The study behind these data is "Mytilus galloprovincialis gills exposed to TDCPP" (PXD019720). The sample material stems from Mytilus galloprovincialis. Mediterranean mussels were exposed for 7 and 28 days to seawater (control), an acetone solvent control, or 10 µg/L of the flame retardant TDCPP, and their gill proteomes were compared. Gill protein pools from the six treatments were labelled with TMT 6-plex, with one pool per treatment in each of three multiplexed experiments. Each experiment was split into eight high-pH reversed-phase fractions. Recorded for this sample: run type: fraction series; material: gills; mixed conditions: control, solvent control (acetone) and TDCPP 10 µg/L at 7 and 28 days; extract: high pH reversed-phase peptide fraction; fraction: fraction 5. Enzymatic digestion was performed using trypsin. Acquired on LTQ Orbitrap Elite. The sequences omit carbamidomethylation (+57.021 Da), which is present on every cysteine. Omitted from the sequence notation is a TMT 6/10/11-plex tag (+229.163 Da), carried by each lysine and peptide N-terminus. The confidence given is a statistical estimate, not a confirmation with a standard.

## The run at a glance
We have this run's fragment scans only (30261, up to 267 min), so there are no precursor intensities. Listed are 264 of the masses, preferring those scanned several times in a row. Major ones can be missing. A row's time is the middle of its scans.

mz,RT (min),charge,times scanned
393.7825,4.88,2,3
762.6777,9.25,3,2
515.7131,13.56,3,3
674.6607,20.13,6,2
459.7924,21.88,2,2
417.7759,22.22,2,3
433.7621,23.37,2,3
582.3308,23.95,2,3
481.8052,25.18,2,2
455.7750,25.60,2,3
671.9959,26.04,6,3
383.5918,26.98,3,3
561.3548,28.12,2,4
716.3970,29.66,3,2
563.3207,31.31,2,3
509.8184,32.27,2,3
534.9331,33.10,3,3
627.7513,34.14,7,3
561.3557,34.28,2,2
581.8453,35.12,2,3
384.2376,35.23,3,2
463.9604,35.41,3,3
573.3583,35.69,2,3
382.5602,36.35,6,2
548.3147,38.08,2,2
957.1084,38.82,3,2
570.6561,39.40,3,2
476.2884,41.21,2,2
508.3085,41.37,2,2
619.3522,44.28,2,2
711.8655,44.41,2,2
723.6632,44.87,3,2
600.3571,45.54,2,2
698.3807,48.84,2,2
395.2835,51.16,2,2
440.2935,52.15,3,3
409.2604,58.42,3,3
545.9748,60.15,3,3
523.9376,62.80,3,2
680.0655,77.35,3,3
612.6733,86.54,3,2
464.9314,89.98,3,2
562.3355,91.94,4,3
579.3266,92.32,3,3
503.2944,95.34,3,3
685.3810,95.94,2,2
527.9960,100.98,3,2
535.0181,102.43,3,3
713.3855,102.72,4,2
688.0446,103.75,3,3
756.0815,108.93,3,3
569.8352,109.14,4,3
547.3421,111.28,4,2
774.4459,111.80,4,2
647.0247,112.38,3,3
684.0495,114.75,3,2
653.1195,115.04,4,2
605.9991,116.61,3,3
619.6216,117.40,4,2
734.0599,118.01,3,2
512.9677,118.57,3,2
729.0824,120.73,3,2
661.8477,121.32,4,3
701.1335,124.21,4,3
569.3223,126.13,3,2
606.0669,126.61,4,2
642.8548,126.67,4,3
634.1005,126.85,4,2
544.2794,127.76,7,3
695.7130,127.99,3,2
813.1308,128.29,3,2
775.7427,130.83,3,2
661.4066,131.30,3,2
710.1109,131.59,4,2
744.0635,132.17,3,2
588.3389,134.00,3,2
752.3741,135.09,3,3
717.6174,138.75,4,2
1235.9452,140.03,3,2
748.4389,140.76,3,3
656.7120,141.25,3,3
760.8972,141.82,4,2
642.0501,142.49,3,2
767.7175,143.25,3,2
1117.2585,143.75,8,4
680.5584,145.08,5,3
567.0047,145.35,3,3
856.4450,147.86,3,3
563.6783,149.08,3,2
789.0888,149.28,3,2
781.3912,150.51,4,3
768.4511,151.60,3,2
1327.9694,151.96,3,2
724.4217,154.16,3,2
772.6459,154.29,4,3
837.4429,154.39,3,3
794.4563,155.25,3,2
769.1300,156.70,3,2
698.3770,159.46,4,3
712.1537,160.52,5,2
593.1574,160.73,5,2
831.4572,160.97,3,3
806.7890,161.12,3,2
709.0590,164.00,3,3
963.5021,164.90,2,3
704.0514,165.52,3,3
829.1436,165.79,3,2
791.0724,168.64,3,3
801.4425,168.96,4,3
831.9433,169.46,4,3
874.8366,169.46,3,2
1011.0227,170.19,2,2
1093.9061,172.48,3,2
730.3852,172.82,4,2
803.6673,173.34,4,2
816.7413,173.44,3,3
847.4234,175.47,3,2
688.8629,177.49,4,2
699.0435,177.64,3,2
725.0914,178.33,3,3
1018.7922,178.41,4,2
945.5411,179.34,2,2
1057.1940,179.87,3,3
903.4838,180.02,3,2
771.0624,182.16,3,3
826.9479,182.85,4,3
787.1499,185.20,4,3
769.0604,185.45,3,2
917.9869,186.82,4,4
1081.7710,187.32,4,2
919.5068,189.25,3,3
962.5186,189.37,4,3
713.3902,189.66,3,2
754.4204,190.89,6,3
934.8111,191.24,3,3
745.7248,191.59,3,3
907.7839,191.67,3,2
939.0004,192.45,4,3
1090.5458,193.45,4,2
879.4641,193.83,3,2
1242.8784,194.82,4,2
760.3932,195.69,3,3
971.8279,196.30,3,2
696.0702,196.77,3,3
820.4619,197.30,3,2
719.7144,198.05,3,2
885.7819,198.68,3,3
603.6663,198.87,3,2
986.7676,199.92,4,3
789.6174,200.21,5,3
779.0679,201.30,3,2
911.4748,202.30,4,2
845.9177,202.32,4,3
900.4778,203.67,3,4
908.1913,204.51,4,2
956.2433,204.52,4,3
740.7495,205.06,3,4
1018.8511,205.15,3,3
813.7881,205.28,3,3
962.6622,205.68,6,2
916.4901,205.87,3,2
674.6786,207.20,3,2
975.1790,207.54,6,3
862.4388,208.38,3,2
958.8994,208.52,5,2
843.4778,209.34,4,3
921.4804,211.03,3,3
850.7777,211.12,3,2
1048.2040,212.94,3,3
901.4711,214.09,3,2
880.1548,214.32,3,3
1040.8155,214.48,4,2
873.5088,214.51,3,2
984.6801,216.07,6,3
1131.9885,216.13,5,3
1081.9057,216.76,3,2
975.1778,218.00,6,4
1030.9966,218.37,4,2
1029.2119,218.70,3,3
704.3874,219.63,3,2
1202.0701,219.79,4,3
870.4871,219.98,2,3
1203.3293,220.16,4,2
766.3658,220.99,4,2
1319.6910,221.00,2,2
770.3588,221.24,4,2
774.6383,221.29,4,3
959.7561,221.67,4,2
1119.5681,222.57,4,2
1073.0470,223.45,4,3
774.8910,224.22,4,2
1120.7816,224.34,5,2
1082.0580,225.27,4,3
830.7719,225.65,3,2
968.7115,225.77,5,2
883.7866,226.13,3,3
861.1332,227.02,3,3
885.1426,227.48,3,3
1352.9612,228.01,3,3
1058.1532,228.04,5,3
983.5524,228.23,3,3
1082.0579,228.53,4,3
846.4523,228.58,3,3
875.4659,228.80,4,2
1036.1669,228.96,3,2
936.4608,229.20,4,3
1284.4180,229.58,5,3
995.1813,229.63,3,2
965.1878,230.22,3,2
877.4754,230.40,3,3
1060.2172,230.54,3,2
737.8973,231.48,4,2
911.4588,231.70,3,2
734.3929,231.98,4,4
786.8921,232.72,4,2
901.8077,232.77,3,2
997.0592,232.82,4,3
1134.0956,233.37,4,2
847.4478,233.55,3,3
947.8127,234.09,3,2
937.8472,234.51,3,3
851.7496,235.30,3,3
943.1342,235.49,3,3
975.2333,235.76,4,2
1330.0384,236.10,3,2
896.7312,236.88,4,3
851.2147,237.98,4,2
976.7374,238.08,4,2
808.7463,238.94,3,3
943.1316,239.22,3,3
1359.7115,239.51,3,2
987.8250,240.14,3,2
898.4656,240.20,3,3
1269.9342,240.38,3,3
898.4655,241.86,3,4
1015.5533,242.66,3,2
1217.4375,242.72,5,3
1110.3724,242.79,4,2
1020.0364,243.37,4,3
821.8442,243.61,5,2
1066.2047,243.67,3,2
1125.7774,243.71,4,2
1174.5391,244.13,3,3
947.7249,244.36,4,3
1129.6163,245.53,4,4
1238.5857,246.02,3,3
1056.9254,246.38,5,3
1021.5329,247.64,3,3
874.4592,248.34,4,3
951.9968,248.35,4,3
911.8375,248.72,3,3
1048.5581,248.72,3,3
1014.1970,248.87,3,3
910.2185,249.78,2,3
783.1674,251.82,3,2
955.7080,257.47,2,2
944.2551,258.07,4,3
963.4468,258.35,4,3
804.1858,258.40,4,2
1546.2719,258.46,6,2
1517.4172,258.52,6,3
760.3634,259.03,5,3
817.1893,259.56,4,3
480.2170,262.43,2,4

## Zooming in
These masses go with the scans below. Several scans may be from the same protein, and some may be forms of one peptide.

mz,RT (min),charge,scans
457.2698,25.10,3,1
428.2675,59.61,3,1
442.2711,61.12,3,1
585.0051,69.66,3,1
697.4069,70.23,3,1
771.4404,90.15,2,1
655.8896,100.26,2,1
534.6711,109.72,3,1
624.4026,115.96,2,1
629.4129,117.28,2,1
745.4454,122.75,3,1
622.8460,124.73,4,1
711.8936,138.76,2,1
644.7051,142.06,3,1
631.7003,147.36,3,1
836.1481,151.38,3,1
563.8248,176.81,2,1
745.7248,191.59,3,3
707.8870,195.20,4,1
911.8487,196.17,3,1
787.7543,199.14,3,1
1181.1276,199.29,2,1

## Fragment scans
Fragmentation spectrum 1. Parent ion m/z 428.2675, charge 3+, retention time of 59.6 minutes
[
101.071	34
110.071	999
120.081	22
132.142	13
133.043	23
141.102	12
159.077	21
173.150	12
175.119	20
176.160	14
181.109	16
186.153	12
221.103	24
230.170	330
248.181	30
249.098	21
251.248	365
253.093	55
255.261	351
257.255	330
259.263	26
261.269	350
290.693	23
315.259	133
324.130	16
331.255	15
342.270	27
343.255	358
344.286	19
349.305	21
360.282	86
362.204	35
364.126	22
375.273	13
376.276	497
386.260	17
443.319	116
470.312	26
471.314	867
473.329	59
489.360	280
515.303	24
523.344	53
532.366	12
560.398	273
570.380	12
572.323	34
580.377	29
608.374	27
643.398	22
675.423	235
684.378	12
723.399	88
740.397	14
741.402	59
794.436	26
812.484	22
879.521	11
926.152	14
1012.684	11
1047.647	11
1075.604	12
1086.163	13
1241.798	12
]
Peaks accounted for:
* 376.276 = y1 +K
* 489.360 = y2 +L
* 560.398 = y3 +A
* 675.423 = y4 +D
* 812.484 = y5 +H
* 343.255 = b1 +I
* 471.314 = b2 +Q
* 608.374 = b3 +H
* 723.399 = b4 +D
* 362.204 = b4^2
* 794.436 = b5 +A
* 315.259 = a1
* 443.319 = a2
* 580.377 = a3
* 253.093 = internal-HD
* 324.130 = internal-HDA
* 101.071 = immonium Q
* 110.071 = immonium H
* 230.170 = intact tag
Match: IQHDALK (prob. 99%)
Protein: Intraflagellar transport protein 20 (MGAL_10B047361, A0A8B6E9P0)

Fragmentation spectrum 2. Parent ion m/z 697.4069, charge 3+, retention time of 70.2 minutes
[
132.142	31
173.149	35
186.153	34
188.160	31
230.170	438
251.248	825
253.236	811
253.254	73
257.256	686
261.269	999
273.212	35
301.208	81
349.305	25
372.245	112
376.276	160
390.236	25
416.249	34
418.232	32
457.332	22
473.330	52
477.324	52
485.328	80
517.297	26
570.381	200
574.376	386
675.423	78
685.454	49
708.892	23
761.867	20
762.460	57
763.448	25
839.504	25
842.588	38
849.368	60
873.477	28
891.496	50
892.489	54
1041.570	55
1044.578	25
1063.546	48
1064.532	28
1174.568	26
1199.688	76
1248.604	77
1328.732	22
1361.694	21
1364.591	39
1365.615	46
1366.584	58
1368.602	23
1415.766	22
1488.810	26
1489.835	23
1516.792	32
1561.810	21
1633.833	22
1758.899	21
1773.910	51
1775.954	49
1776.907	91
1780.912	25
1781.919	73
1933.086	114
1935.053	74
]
Peaks accounted for:
* 376.276 = y1 +K
* 477.324 = y2 +T
* 574.376 = y3 +P
* 675.423 = y4 +T
* 762.460 = y5 +S
* 891.496 = y6 +E
* 1063.546 = y8 +GD
* 301.208 = b1 +A
* 372.245 = b2 +A
* 485.328 = b3 +L
* 842.588 = b4 +K
* 1174.568 = y9-NH3
* 273.212 = a1
* 457.332 = a3
* 230.170 = intact tag
Match: AALKGQGDESTPTK (prob. 99%)
Protein: Endonuclease/exonuclease/phosphatase domain-containing protein (MGAL_10B017030, A0A8B6C964)

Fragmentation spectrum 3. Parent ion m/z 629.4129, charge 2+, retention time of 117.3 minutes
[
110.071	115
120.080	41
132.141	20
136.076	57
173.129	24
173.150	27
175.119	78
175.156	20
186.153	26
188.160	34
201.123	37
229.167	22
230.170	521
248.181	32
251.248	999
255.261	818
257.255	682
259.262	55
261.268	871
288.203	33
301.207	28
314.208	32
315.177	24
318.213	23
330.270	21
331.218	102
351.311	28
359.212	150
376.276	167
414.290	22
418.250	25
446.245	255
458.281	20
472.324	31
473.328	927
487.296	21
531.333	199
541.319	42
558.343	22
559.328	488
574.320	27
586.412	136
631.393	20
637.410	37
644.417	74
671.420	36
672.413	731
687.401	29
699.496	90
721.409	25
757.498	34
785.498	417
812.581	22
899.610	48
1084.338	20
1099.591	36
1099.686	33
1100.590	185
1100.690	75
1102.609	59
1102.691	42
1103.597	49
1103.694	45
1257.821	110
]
Peaks accounted for:
* 376.276 = y1 +K
* 473.328 = y2 +P
* 586.412 = y3 +I
* 699.496 = y4 +I
* 812.581 = y5 +I
* 899.610 = y6 +S
* 359.212 = b1 +E
* 446.245 = b2 +S
* 559.328 = b3 +I
* 672.413 = b4 +I
* 785.498 = b5 +I
* 541.319 = b3-H2O
* 331.218 = a1
* 418.250 = a2
* 531.333 = a3
* 644.417 = a4
* 757.498 = a5
* 1257.821 = precursor
* 314.208 = internal-SII
* 230.170 = intact tag
Match: ESIIIPK (prob. 95%)
Protein: Protein kinase domain-containing protein (MGAL_10B084948, A0A8B6G2L4)

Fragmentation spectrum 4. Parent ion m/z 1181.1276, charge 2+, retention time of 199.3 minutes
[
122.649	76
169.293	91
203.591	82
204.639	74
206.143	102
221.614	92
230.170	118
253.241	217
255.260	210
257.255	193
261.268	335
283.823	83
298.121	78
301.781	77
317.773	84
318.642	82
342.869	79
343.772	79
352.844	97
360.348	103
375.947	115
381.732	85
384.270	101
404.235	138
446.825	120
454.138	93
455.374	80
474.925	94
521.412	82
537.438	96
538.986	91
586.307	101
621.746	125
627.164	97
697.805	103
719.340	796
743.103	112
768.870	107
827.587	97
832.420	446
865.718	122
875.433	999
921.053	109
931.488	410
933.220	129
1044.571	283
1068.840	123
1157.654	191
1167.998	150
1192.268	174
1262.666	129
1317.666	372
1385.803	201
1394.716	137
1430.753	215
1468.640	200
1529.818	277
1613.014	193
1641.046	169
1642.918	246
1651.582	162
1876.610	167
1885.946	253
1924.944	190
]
Peaks accounted for:
* 875.433 = y8
* 1317.666 = y12
* 1430.753 = y13 +I
* 1529.818 = y14 +V
* 404.235 = b2 +SS
* 719.340 = b5 +AED
* 832.420 = b6 +I
* 931.488 = b7 +V
* 1044.571 = b8 +I
* 1157.654 = b9 +L
* 230.170 = intact tag
Match: SSAEDIVILLTDGQSNLNSR (prob. 90%)
Protein: Collagen, type VI, alpha (MGAL_10B022863, A0A8B6H779)

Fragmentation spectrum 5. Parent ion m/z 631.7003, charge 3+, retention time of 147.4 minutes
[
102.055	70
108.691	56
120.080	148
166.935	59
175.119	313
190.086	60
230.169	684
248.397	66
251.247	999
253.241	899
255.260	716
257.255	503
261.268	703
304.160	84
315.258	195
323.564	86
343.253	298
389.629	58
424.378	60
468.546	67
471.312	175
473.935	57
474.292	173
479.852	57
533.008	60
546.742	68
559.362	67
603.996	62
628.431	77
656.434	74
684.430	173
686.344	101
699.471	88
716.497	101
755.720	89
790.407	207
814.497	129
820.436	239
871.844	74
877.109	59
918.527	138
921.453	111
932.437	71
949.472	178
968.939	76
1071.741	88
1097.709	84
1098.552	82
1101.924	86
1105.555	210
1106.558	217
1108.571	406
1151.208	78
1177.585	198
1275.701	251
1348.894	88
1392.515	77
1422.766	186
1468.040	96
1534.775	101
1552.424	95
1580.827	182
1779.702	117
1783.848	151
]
Peaks accounted for:
* 175.119 = y1 +R
* 716.497 = y4 +ALK
* 1275.701 = y9
* 1422.766 = y10 +F
* 343.253 = b1 +I
* 471.312 = b2 +Q
* 820.436 = b5 +FSD
* 949.472 = b6 +E
* 1177.585 = b8 +LD
* 628.431 = y3-NH3
* 699.471 = y4-NH3
* 814.497 = y5-NH3
* 315.258 = a1
* 102.055 = immonium E
* 120.080 = immonium F
* 230.169 = intact tag
Match: IQFSDELDALKR (prob. 99%)
Protein: Coiled-coil domain-containing protein 39 (MGAL_10B087466, A0A8B6DXB5)

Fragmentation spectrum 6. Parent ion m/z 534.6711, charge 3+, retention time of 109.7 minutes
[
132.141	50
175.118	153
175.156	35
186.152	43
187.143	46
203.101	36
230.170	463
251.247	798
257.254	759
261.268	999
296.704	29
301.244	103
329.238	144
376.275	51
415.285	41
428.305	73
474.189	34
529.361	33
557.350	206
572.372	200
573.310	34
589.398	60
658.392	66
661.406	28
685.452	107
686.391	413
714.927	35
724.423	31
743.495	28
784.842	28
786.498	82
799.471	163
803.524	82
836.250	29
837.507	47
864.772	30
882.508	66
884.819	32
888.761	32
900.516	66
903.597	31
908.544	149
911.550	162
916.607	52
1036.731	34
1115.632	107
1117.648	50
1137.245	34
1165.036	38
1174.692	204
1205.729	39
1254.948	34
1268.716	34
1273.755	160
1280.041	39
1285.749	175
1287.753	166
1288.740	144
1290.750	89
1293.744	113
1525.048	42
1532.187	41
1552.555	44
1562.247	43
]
Peaks accounted for:
* 175.118 = y1 +R
* 589.398 = y3 +GK
* 803.524 = y5 +TI
* 916.607 = y6 +L
* 1174.692 = y8 +EE
* 1273.755 = y9 +V
* 329.238 = b1 +V
* 428.305 = b2 +V
* 557.350 = b3 +E
* 686.391 = b4 +E
* 799.471 = b5 +L
* 900.516 = b6 +T
* 572.372 = y3-NH3
* 685.452 = y4-NH3
* 786.498 = y5-NH3
* 882.508 = b6-H2O
* 301.244 = a1
* 529.361 = a3
* 658.392 = a4
* 230.170 = intact tag
Match: VVEELTIGKR (prob. 99%)
Protein: Collagen, type VI, alpha (MGAL_10B022863, A0A8B6H779)

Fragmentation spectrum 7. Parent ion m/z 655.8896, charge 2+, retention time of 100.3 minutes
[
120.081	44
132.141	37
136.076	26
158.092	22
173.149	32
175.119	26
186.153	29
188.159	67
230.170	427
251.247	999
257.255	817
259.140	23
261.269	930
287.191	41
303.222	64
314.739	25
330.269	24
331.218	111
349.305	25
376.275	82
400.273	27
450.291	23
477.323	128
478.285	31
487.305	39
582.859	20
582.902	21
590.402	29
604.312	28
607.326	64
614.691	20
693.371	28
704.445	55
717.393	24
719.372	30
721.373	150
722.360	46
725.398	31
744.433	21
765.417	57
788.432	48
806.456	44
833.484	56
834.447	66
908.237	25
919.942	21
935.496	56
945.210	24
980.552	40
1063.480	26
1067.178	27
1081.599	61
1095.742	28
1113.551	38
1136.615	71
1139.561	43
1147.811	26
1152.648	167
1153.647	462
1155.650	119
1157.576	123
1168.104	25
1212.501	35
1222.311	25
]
Peaks accounted for:
* 376.275 = y1 +K
* 477.323 = y2 +T
* 590.402 = y3 +I
* 704.445 = y4 +N
* 833.484 = y5 +E
* 980.552 = y6 +F
* 331.218 = b1 +T
* 478.285 = b2 +F
* 607.326 = b3 +E
* 721.373 = b4 +N
* 834.447 = b5 +I
* 935.496 = b6 +T
* 303.222 = a1
* 450.291 = a2
* 693.371 = a4
* 806.456 = a5
* 120.081 = immonium F
* 230.170 = intact tag
Match: TFENITK (prob. 98%)
Protein: Ras-related protein Rab-10 (MGAL_10B063610, A0A8B6E2U8)

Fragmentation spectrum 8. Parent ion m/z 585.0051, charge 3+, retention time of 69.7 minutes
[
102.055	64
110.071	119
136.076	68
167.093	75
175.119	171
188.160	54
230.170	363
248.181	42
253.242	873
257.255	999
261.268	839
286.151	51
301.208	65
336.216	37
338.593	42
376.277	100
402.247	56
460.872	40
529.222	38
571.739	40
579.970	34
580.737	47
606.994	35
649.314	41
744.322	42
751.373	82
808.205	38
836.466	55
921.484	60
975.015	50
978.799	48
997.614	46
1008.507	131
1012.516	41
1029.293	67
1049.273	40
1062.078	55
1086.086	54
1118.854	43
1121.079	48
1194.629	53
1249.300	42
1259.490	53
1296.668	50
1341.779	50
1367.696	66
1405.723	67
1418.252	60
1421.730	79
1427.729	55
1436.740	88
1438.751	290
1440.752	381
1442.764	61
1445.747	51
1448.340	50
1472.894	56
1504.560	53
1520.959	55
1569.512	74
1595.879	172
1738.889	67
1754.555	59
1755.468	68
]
Peaks accounted for:
* 175.119 = y1 +R
* 402.247 = y3 +VQ
* 751.373 = y6 +GYE
* 921.484 = y8 +GL
* 1008.507 = y9 +S
* 301.208 = b1 +A
* 286.151 = y2-NH3
* 102.055 = immonium E
* 136.076 = immonium Y
* 230.170 = intact tag
Match: ASKSGLGYEVQR (prob. 90%)
Protein: a variant or close relative of Transgelin-like protein-6 (A0A0K0YB42)

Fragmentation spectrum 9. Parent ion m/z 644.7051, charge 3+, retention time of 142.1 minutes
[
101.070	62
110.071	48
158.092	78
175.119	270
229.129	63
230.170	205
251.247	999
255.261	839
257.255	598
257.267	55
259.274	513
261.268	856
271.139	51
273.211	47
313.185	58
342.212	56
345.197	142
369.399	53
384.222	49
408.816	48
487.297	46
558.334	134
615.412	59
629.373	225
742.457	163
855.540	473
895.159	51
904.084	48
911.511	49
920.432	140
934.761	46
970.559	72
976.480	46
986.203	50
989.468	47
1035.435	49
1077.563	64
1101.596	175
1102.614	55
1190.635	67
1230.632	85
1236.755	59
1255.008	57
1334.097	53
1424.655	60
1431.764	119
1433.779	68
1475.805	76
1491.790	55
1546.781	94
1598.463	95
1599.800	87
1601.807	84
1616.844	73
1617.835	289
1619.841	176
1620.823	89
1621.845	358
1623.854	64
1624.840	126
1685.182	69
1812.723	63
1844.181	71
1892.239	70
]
Peaks accounted for:
* 175.119 = y1 +R
* 487.297 = y4 +QLA
* 558.334 = y5 +A
* 629.373 = y6 +A
* 742.457 = y7 +L
* 855.540 = y8 +L
* 970.559 = y9 +D
* 1101.596 = y10 +M
* 1230.632 = y11 +E
* 345.197 = b1 +D
* 1077.563 = b5
* 1190.635 = b6 +L
* 158.092 = y1-NH3
* 229.129 = y2-NH3
* 342.212 = y3-NH3
* 271.139 = internal-AAQ
* 313.185 = internal-AQL
* 384.222 = internal-LAAQ
* 101.070 = immonium Q
* 230.170 = intact tag
Match: DKEMDLLAAQLAR (prob. 99%)
Protein: Coiled-coil domain-containing protein 39 (MGAL_10B087466, A0A8B6DXB5)

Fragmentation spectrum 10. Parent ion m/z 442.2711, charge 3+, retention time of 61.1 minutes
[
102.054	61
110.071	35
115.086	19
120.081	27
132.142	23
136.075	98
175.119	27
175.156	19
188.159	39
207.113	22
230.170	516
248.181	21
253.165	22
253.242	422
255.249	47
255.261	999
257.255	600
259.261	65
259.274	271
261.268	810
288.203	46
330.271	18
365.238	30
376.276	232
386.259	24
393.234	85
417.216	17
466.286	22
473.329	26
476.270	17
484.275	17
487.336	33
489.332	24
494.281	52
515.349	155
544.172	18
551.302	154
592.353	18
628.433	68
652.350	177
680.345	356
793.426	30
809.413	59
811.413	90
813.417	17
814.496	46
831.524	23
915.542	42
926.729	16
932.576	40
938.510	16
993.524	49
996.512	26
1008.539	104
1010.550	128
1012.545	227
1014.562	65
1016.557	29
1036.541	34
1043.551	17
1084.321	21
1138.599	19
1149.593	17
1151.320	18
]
Peaks accounted for:
* 376.276 = y1 +K
* 831.524 = y5
* 932.576 = y6 +T
* 393.234 = b1 +Y
* 494.281 = b2 +T
* 551.302 = b3 +G
* 680.345 = b4 +E
* 793.426 = b5 +I
* 515.349 = y2-NH3
* 628.433 = y3-NH3
* 814.496 = y5-NH3
* 915.542 = y6-NH3
* 476.270 = b2-H2O
* 365.238 = a1
* 466.286 = a2
* 652.350 = a4
* 102.054 = immonium E
* 136.075 = immonium Y
* 230.170 = intact tag
Match: YTGEIRK (prob. 99%)
Protein: Transgelin-like protein-6 (A0A0K0YB42)

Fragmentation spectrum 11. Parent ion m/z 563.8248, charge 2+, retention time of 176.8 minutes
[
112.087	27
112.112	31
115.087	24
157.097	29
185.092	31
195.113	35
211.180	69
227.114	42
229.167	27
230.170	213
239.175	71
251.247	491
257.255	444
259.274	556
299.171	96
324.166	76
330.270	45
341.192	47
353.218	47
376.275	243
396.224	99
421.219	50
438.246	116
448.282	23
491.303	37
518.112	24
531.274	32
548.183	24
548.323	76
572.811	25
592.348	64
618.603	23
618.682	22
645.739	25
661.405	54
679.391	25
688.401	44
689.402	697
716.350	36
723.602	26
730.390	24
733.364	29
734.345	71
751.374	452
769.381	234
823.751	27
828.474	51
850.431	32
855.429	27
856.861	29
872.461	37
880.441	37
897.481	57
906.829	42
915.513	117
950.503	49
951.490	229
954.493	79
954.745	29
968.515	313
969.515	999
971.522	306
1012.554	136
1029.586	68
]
Peaks accounted for: none made
Match: no peptide assigned

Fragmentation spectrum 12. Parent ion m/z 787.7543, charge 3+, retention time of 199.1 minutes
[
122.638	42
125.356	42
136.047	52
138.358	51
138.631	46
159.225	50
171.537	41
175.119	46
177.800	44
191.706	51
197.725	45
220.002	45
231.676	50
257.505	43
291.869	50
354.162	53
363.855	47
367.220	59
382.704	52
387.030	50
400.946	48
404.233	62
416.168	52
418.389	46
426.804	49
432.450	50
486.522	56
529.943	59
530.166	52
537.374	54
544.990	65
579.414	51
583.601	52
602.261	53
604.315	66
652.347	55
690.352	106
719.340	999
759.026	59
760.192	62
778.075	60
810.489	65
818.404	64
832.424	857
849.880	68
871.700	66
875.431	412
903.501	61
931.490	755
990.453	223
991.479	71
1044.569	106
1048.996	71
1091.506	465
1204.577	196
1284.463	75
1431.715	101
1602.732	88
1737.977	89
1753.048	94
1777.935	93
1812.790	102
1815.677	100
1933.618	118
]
The same neutral mass as scan 4, at another charge and at about the same time. Shared peaks include that scan's b2, b5, b6, b7, b8 and y8.
Peaks accounted for:
* 175.119 = y1 +R
* 690.352 = y6
* 818.404 = y7 +Q
* 875.431 = y8 +G
* 990.453 = y9 +D
* 1091.506 = y10 +T
* 404.233 = b2 +SS
* 604.315 = b4 +AE
* 719.340 = b5 +D
* 832.424 = b6 +I
* 931.490 = b7 +V
* 1044.569 = b8 +I
* 903.501 = a7
Match: SSAEDIVILLTDGQSNLNSR (prob. 99%)
Protein: Collagen, type VI, alpha (MGAL_10B022863, A0A8B6H779)

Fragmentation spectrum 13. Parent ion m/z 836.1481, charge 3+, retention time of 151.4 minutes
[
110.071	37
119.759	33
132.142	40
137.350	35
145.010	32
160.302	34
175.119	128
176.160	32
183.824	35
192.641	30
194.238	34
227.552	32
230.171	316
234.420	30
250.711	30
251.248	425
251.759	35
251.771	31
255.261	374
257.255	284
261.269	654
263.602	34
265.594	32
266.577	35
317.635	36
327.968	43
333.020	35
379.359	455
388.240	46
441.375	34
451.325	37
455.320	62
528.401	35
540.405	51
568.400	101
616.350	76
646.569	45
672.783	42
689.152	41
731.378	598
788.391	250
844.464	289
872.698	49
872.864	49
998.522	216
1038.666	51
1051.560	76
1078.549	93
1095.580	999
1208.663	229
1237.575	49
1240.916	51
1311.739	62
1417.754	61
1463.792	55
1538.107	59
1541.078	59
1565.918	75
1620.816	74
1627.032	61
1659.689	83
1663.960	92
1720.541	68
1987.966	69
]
Peaks accounted for:
* 175.119 = y1 +R
* 788.391 = y7
* 998.522 = y9 +PL
* 1095.580 = y10 +P
* 1208.663 = y11 +L
* 1565.918 = y12 +K
* 388.240 = b2 +GT
* 616.350 = b4 +ID
* 731.378 = b5 +D
* 844.464 = b6 +I
* 1078.549 = y10-NH3
* 568.400 = internal-IPK
* 230.171 = intact tag
Match: GTIDDIPKLPPLPGTETQR (prob. 99%)
Protein: DNA endonuclease RBBP8 (MGAL_10B029839, A0A8B6EYW9)

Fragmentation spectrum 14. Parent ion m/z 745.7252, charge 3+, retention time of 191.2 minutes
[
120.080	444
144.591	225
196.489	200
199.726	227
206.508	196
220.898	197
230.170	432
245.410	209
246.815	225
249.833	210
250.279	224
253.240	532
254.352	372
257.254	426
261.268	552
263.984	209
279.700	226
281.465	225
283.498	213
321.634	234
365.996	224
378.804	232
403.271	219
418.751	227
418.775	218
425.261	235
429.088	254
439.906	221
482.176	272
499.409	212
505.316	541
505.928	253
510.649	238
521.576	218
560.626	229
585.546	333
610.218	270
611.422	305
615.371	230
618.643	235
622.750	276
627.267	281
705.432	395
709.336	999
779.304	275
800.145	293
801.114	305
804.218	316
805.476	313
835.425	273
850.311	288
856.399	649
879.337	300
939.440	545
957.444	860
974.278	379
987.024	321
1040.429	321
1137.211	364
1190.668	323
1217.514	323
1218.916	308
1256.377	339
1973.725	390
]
Peaks accounted for:
* 505.316 = y2 +EK
* 705.432 = y4 +SL
* 709.336 = b4
* 856.399 = b5 +F
* 957.444 = b6 +T
* 939.440 = b6-H2O
* 120.080 = immonium F
* 230.170 = intact tag
Match: NDYSFTPSEFLSLEK (prob. 90%)
Protein: Endonuclease/exonuclease/phosphatase domain-containing protein (MGAL_10B017030, A0A8B6C964)

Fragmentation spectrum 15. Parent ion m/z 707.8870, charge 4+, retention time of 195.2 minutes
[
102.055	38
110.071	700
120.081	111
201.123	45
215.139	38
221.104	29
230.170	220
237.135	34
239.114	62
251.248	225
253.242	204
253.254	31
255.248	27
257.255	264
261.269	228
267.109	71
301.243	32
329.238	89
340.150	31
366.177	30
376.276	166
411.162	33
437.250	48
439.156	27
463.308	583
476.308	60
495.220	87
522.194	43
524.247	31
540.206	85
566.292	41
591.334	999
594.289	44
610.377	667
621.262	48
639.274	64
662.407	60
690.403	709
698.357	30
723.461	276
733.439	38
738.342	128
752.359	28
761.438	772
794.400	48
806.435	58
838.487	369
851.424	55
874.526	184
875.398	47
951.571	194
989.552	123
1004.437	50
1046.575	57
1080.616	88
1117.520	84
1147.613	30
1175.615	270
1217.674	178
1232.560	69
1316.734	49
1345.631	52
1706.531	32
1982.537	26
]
Peaks accounted for:
* 376.276 = y1 +K
* 463.308 = y2 +S
* 610.377 = y3 +F
* 723.461 = y4 +I
* 838.487 = y5 +D
* 951.571 = y6 +L
* 1080.616 = y7 +E
* 1217.674 = y8 +H
* 1316.734 = y9 +V
* 329.238 = b1 +V
* 476.308 = b2 +F
* 591.334 = b3 +D
* 690.403 = b4 +V
* 761.438 = b5 +A
* 874.526 = b6 +L
* 989.552 = b7 +N[+0.9840]
* 1046.575 = b8 +G
* 1175.615 = b9 +E
* 806.435 = b13^2
* 698.357 = b11-H2O^2
* 301.243 = a1
* 662.407 = a4
* 1147.613 = a9
* 201.123 = internal-TV
* 221.104 = internal-HT-H2O
* 237.135 = internal-VH
* 239.114 = internal-HT
* 267.109 = internal-EH
* 366.177 = internal-VHE
* 437.250 = internal-HTVV
* 439.156 = internal-N[+0.9840]GEH
* 495.220 = internal-HELD
* 102.055 = immonium E
* 110.071 = immonium H
* 120.081 = immonium F
* 230.170 = intact tag
Match: VFDVALN[+0.9840]GEHTVVHELDIFSK (prob. 99%)
Protein: DNA endonuclease RBBP8 (MGAL_10B029839, A0A8B6EYW9)

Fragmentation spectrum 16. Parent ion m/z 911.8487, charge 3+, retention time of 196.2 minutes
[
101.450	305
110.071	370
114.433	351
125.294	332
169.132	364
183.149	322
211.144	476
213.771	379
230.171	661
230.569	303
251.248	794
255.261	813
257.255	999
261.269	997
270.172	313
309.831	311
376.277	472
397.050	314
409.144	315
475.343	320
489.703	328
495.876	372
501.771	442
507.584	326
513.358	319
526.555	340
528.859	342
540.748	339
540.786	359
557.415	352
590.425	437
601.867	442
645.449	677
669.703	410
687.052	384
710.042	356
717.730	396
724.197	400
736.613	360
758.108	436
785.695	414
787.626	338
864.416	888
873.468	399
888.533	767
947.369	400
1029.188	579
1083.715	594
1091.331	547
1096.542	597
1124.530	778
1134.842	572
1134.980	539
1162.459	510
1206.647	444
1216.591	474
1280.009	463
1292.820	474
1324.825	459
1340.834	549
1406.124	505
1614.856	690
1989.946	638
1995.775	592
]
Peaks accounted for:
* 376.277 = y1 +K
* 475.343 = y2 +V
* 645.449 = y4 +GI
* 888.533 = y7 +GGE
* 1324.825 = y11
* 864.416 = b6
* 1124.530 = b8 +PY
* 1096.542 = a8
* 230.171 = intact tag
Match: SEETTSPYLATPLLLGGEGIVK (prob. 90%)
Protein: Malate dehydrogenase, mitochondrial (MGAL_10B038946, A0A8B6GBJ7)

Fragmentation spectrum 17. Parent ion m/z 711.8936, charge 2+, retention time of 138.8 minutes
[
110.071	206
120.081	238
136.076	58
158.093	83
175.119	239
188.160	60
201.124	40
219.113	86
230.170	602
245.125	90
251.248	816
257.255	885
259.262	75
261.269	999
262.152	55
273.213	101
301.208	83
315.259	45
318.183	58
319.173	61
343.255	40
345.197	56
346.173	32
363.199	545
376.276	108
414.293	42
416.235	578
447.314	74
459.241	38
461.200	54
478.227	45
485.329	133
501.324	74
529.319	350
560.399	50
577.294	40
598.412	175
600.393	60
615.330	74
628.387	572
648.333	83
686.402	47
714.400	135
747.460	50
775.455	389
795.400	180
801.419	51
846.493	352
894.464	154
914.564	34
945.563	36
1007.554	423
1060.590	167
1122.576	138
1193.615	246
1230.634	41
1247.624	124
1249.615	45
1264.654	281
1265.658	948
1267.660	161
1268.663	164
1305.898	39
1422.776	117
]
Peaks accounted for:
* 175.119 = y1 +R
* 262.152 = y2 +S
* 363.199 = y3 +T
* 478.227 = y4 +D
* 577.294 = y5 +V
* 648.333 = y6 +A
* 795.400 = y7 +F
* 894.464 = y8 +V
* 1007.554 = y9 +I
* 1122.576 = y10 +D
* 301.208 = b1 +A
* 416.235 = b2 +D
* 529.319 = b3 +I
* 628.387 = b4 +V
* 775.455 = b5 +F
* 846.493 = b6 +A
* 945.563 = b7 +V
* 1060.590 = b8 +D
* 158.093 = y1-NH3
* 245.125 = y2-NH3
* 346.173 = y3-NH3
* 461.200 = y4-NH3
* 273.213 = a1
* 501.324 = a3
* 600.393 = a4
* 747.460 = a5
* 1422.776 = precursor
* 219.113 = internal-FA
* 318.183 = internal-VFA
* 120.081 = immonium F
* 230.170 = intact tag
Match: ADIVFAVDTSR (prob. 99%)
Protein: Collagen, type VI, alpha (MGAL_10B022863, A0A8B6H779)

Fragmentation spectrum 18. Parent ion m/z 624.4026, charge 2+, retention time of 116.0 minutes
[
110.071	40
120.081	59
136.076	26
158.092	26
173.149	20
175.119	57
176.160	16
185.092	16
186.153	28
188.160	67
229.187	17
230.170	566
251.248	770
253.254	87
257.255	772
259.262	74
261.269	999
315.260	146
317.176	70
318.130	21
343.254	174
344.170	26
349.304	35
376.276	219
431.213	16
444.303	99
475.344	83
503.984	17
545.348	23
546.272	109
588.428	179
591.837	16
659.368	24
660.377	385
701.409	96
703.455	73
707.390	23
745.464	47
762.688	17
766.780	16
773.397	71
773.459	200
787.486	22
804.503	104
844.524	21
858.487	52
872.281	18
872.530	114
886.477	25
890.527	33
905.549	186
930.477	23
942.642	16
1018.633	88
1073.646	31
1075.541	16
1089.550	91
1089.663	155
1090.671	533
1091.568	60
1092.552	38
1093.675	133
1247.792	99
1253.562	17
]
Peaks accounted for:
* 376.276 = y1 +K
* 475.344 = y2 +V
* 588.428 = y3 +L
* 703.455 = y4 +D
* 804.503 = y5 +T
* 905.549 = y6 +T
* 343.254 = b1 +L
* 444.303 = b2 +T
* 545.348 = b3 +T
* 660.377 = b4 +D
* 773.459 = b5 +L
* 872.530 = b6 +V
* 315.260 = a1
* 745.464 = a5
* 1247.792 = precursor
* 318.130 = internal-TTD
* 431.213 = internal-TTDL
* 230.170 = intact tag
Match: LTTDLVK (prob. 99%)
Protein: Collagen, type VI, alpha (MGAL_10B022863, A0A8B6H779)

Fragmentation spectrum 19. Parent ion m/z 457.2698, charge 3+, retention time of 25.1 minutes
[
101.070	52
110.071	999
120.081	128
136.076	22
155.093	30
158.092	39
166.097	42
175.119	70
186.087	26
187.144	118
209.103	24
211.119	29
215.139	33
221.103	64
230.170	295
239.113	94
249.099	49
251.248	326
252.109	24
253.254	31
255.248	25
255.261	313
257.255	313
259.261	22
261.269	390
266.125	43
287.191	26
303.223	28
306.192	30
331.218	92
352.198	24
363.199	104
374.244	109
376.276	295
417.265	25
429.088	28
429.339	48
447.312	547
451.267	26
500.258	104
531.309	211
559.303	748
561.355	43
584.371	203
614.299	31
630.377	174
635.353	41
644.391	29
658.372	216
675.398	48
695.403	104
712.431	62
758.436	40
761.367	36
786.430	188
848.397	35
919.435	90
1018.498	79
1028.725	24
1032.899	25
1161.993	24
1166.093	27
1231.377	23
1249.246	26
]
Peaks accounted for:
* 376.276 = y1 +K
* 447.312 = y2 +A
* 584.371 = y3 +H
* 712.431 = y4 +Q
* 331.218 = b1 +T
* 559.303 = b3 +NN
* 658.372 = b4 +V
* 786.430 = b5 +Q
* 695.403 = y4-NH3
* 303.223 = a1
* 417.265 = a2
* 531.309 = a3
* 630.377 = a4
* 758.436 = a5
* 451.267 = precursor-H2O^3
* 209.103 = internal-HA
* 266.125 = internal-QH
* 101.070 = immonium Q
* 110.071 = immonium H
* 230.170 = intact tag
Match: TNNVQHAK (prob. 99%)
Protein: Solute carrier family 3 (Neutral and basic amino acid transporter), member 1 (MGAL_10B091771, A0A8B6HKA7)

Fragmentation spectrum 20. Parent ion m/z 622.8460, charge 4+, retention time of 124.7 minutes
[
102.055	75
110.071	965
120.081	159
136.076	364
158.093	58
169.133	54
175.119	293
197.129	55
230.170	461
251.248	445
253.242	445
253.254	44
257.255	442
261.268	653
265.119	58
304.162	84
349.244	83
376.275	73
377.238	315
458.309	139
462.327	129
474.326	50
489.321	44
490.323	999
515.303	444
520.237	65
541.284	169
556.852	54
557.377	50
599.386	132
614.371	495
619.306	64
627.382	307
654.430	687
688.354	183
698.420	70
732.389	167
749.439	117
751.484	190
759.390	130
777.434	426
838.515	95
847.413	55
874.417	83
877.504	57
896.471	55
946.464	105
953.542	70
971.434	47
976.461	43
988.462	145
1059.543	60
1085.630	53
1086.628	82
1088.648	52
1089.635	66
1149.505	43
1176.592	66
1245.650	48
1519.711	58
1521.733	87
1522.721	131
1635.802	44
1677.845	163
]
Peaks accounted for:
* 175.119 = y1 +R
* 458.309 = y4 +LGL
* 557.377 = y5 +V
* 654.430 = y6 +P
* 751.484 = y7 +P
* 838.515 = y8 +S
* 953.542 = y9 +D
* 1245.650 = y11 +YE
* 158.093 = y1-NH3
* 102.055 = immonium E
* 110.071 = immonium H
* 120.081 = immonium F
* 136.076 = immonium Y
* 230.170 = intact tag
Match: IKQ[+0.9840]FHEYEDSPPVLGLR selected as M+1 (prob. 50%) / IKQFHEYEDSPPVLGLR selected as M+2 (prob. 40%)
Deamidation and a 13C precursor both add about 1 Da.
Protein: dipeptidase E (MGAL_10B039116, A0A8B6CBT9)
Likely also present: FLHALGATDKEDIVSEER, charge 4, m/z 622.84; its peaks: y2 304.162, b2 490.323, y4 520.237, y5 619.306, b3 627.382, b4 698.420, y6 732.389, y7 847.413, y8 976.461, y13 1677.845

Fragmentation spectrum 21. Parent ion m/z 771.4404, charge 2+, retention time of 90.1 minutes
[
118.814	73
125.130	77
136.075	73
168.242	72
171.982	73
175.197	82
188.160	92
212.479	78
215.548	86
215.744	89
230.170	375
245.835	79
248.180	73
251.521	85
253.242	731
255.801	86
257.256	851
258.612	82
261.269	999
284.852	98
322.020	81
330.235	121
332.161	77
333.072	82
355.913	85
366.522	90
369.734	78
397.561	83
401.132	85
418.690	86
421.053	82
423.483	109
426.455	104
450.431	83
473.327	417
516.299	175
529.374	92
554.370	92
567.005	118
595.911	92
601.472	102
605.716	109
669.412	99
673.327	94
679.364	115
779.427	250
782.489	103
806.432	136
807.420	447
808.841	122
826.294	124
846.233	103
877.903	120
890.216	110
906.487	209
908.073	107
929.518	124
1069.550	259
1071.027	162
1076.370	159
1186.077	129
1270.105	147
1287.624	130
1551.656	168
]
Peaks accounted for:
* 473.327 = y2 +PK
* 516.299 = b3 +QAS
* 679.364 = b4 +Y
* 807.420 = b5 +Q
* 906.487 = b6 +V
* 1069.550 = b7 +Y
* 330.235 = a1
* 779.427 = a5
* 136.075 = immonium Y
* 230.170 = intact tag
Match: QASYQVYPK (prob. 98%)
Protein: Solute carrier family 3 (Neutral and basic amino acid transporter), member 1 (MGAL_10B091771, A0A8B6HKA7)

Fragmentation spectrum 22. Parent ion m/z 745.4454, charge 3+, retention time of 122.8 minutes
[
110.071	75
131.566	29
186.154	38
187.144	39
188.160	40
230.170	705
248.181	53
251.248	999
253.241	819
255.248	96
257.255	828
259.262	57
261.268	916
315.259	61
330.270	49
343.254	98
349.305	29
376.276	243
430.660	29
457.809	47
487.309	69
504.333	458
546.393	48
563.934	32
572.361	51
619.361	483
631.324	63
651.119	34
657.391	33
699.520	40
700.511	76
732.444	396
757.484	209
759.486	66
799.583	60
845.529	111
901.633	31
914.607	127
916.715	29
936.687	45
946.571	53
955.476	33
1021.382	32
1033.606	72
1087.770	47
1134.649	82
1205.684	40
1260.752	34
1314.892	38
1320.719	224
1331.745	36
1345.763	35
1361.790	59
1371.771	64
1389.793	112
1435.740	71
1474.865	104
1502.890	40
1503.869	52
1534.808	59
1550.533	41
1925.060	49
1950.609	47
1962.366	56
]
Peaks accounted for:
* 376.276 = y1 +K
* 504.333 = y2 +Q
* 619.361 = y3 +D
* 732.444 = y4 +I
* 845.529 = y5 +I
* 946.571 = y6 +T
* 1033.606 = y7 +S
* 1134.649 = y8 +T
* 1320.719 = y10 +GE
* 1435.740 = y11 +N[+0.9840]
* 1534.808 = y12 +V
* 343.254 = b1 +L
* 700.511 = b2 +K
* 799.583 = b3 +V
* 914.607 = b4 +N[+0.9840]
* 457.809 = b4^2
* 1389.793 = b9
* 1502.890 = b10 +I
* 487.309 = y2-NH3
* 315.259 = a1
* 572.361 = internal-KVN[+0.9840]
* 230.170 = intact tag
Match: LKVN[+0.9840]GETSTIIDQK (prob. 99%)
Protein: DNA endonuclease RBBP8 (MGAL_10B029839, A0A8B6EYW9)

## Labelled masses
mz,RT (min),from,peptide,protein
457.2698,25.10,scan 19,TNNVQHAK,"Solute carrier family 3 (Neutral and basic amino acid transporter), member 1 (A0A8B6HKA7)"
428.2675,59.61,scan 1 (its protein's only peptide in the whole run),IQHDALK,Intraflagellar transport protein 20 (A0A8B6E9P0) (rests on one peptide)
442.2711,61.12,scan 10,YTGEIRK,Transgelin-like protein-6 (A0A0K0YB42)
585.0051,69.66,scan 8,ASKSGLGYEVQR,a variant or close relative of Transgelin-like protein-6 (A0A0K0YB42)
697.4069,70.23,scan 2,AALKGQGDESTPTK,Endonuclease/exonuclease/phosphatase domain-containing protein (A0A8B6C964)
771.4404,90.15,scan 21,QASYQVYPK,"Solute carrier family 3 (Neutral and basic amino acid transporter), member 1 (A0A8B6HKA7)"
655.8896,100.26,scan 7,TFENITK,Ras-related protein Rab-10 (A0A8B6E2U8)
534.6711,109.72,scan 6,VVEELTIGKR,"Collagen, type VI, alpha (A0A8B6H779)"
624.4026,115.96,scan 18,LTTDLVK,"Collagen, type VI, alpha (A0A8B6H779)"
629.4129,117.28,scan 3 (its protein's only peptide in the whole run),ESIIIPK,Protein kinase domain-containing protein (A0A8B6G2L4) (rests on one peptide)
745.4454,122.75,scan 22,LKVN[+0.9840]GETSTIIDQK,DNA endonuclease RBBP8 (A0A8B6EYW9)
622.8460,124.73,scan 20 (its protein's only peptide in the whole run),IKQ[+0.9840]FHEYEDSPPVLGLR selected as M+1 (uncertain),dipeptidase E (A0A8B6CBT9) (rests on one peptide)
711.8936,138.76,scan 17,ADIVFAVDTSR,"Collagen, type VI, alpha (A0A8B6H779)"
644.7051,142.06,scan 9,DKEMDLLAAQLAR,Coiled-coil domain-containing protein 39 (A0A8B6DXB5)
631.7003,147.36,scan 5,IQFSDELDALKR,Coiled-coil domain-containing protein 39 (A0A8B6DXB5)
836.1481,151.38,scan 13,GTIDDIPKLPPLPGTETQR,DNA endonuclease RBBP8 (A0A8B6EYW9)
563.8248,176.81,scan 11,unassigned,-
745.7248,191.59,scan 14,NDYSFTPSEFLSLEK,Endonuclease/exonuclease/phosphatase domain-containing protein (A0A8B6C964)
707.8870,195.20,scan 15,VFDVALN[+0.9840]GEHTVVHELDIFSK,DNA endonuclease RBBP8 (A0A8B6EYW9)
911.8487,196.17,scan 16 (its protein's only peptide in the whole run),SEETTSPYLATPLLLGGEGIVK,"Malate dehydrogenase, mitochondrial (A0A8B6GBJ7) (rests on one peptide)"
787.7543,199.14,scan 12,SSAEDIVILLTDGQSNLNSR,"Collagen, type VI, alpha (A0A8B6H779)"
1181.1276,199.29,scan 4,SSAEDIVILLTDGQSNLNSR,"Collagen, type VI, alpha (A0A8B6H779)"

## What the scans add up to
- Scans 2 and 14: 2 peptides of Endonuclease/exonuclease/phosphatase domain-containing protein (MGAL_10B017030, A0A8B6C964). These scans cover residues 67-80 and 684-698 of its 994 residues.
- Scans 4, 6, 12, 17 and 18: 4 peptides of Collagen, type VI, alpha (MGAL_10B022863, A0A8B6H779). These scans cover residues 5812-5822, 6063-6072, 6208-6214 and 6359-6378 of its 6443 residues.
- Scans 5 and 9: 2 peptides of Coiled-coil domain-containing protein 39 (MGAL_10B087466, A0A8B6DXB5). These scans cover residues 241-253 and 308-319 of its 1282 residues.
- Scans 8 and 10: 2 peptides of Transgelin-like protein-6 (A0A0K0YB42) or of its close relatives.
- Scans 13, 15 and 22: 3 peptides of DNA endonuclease RBBP8 (MGAL_10B029839, A0A8B6EYW9). These scans cover residues 126-146, 166-179 and 202-220 of its 1150 residues.
- Scans 19 and 21: 2 peptides of Solute carrier family 3 (Neutral and basic amino acid transporter), member 1 (MGAL_10B091771, A0A8B6HKA7). These scans cover residues 119-127 and 540-547 of its 701 residues.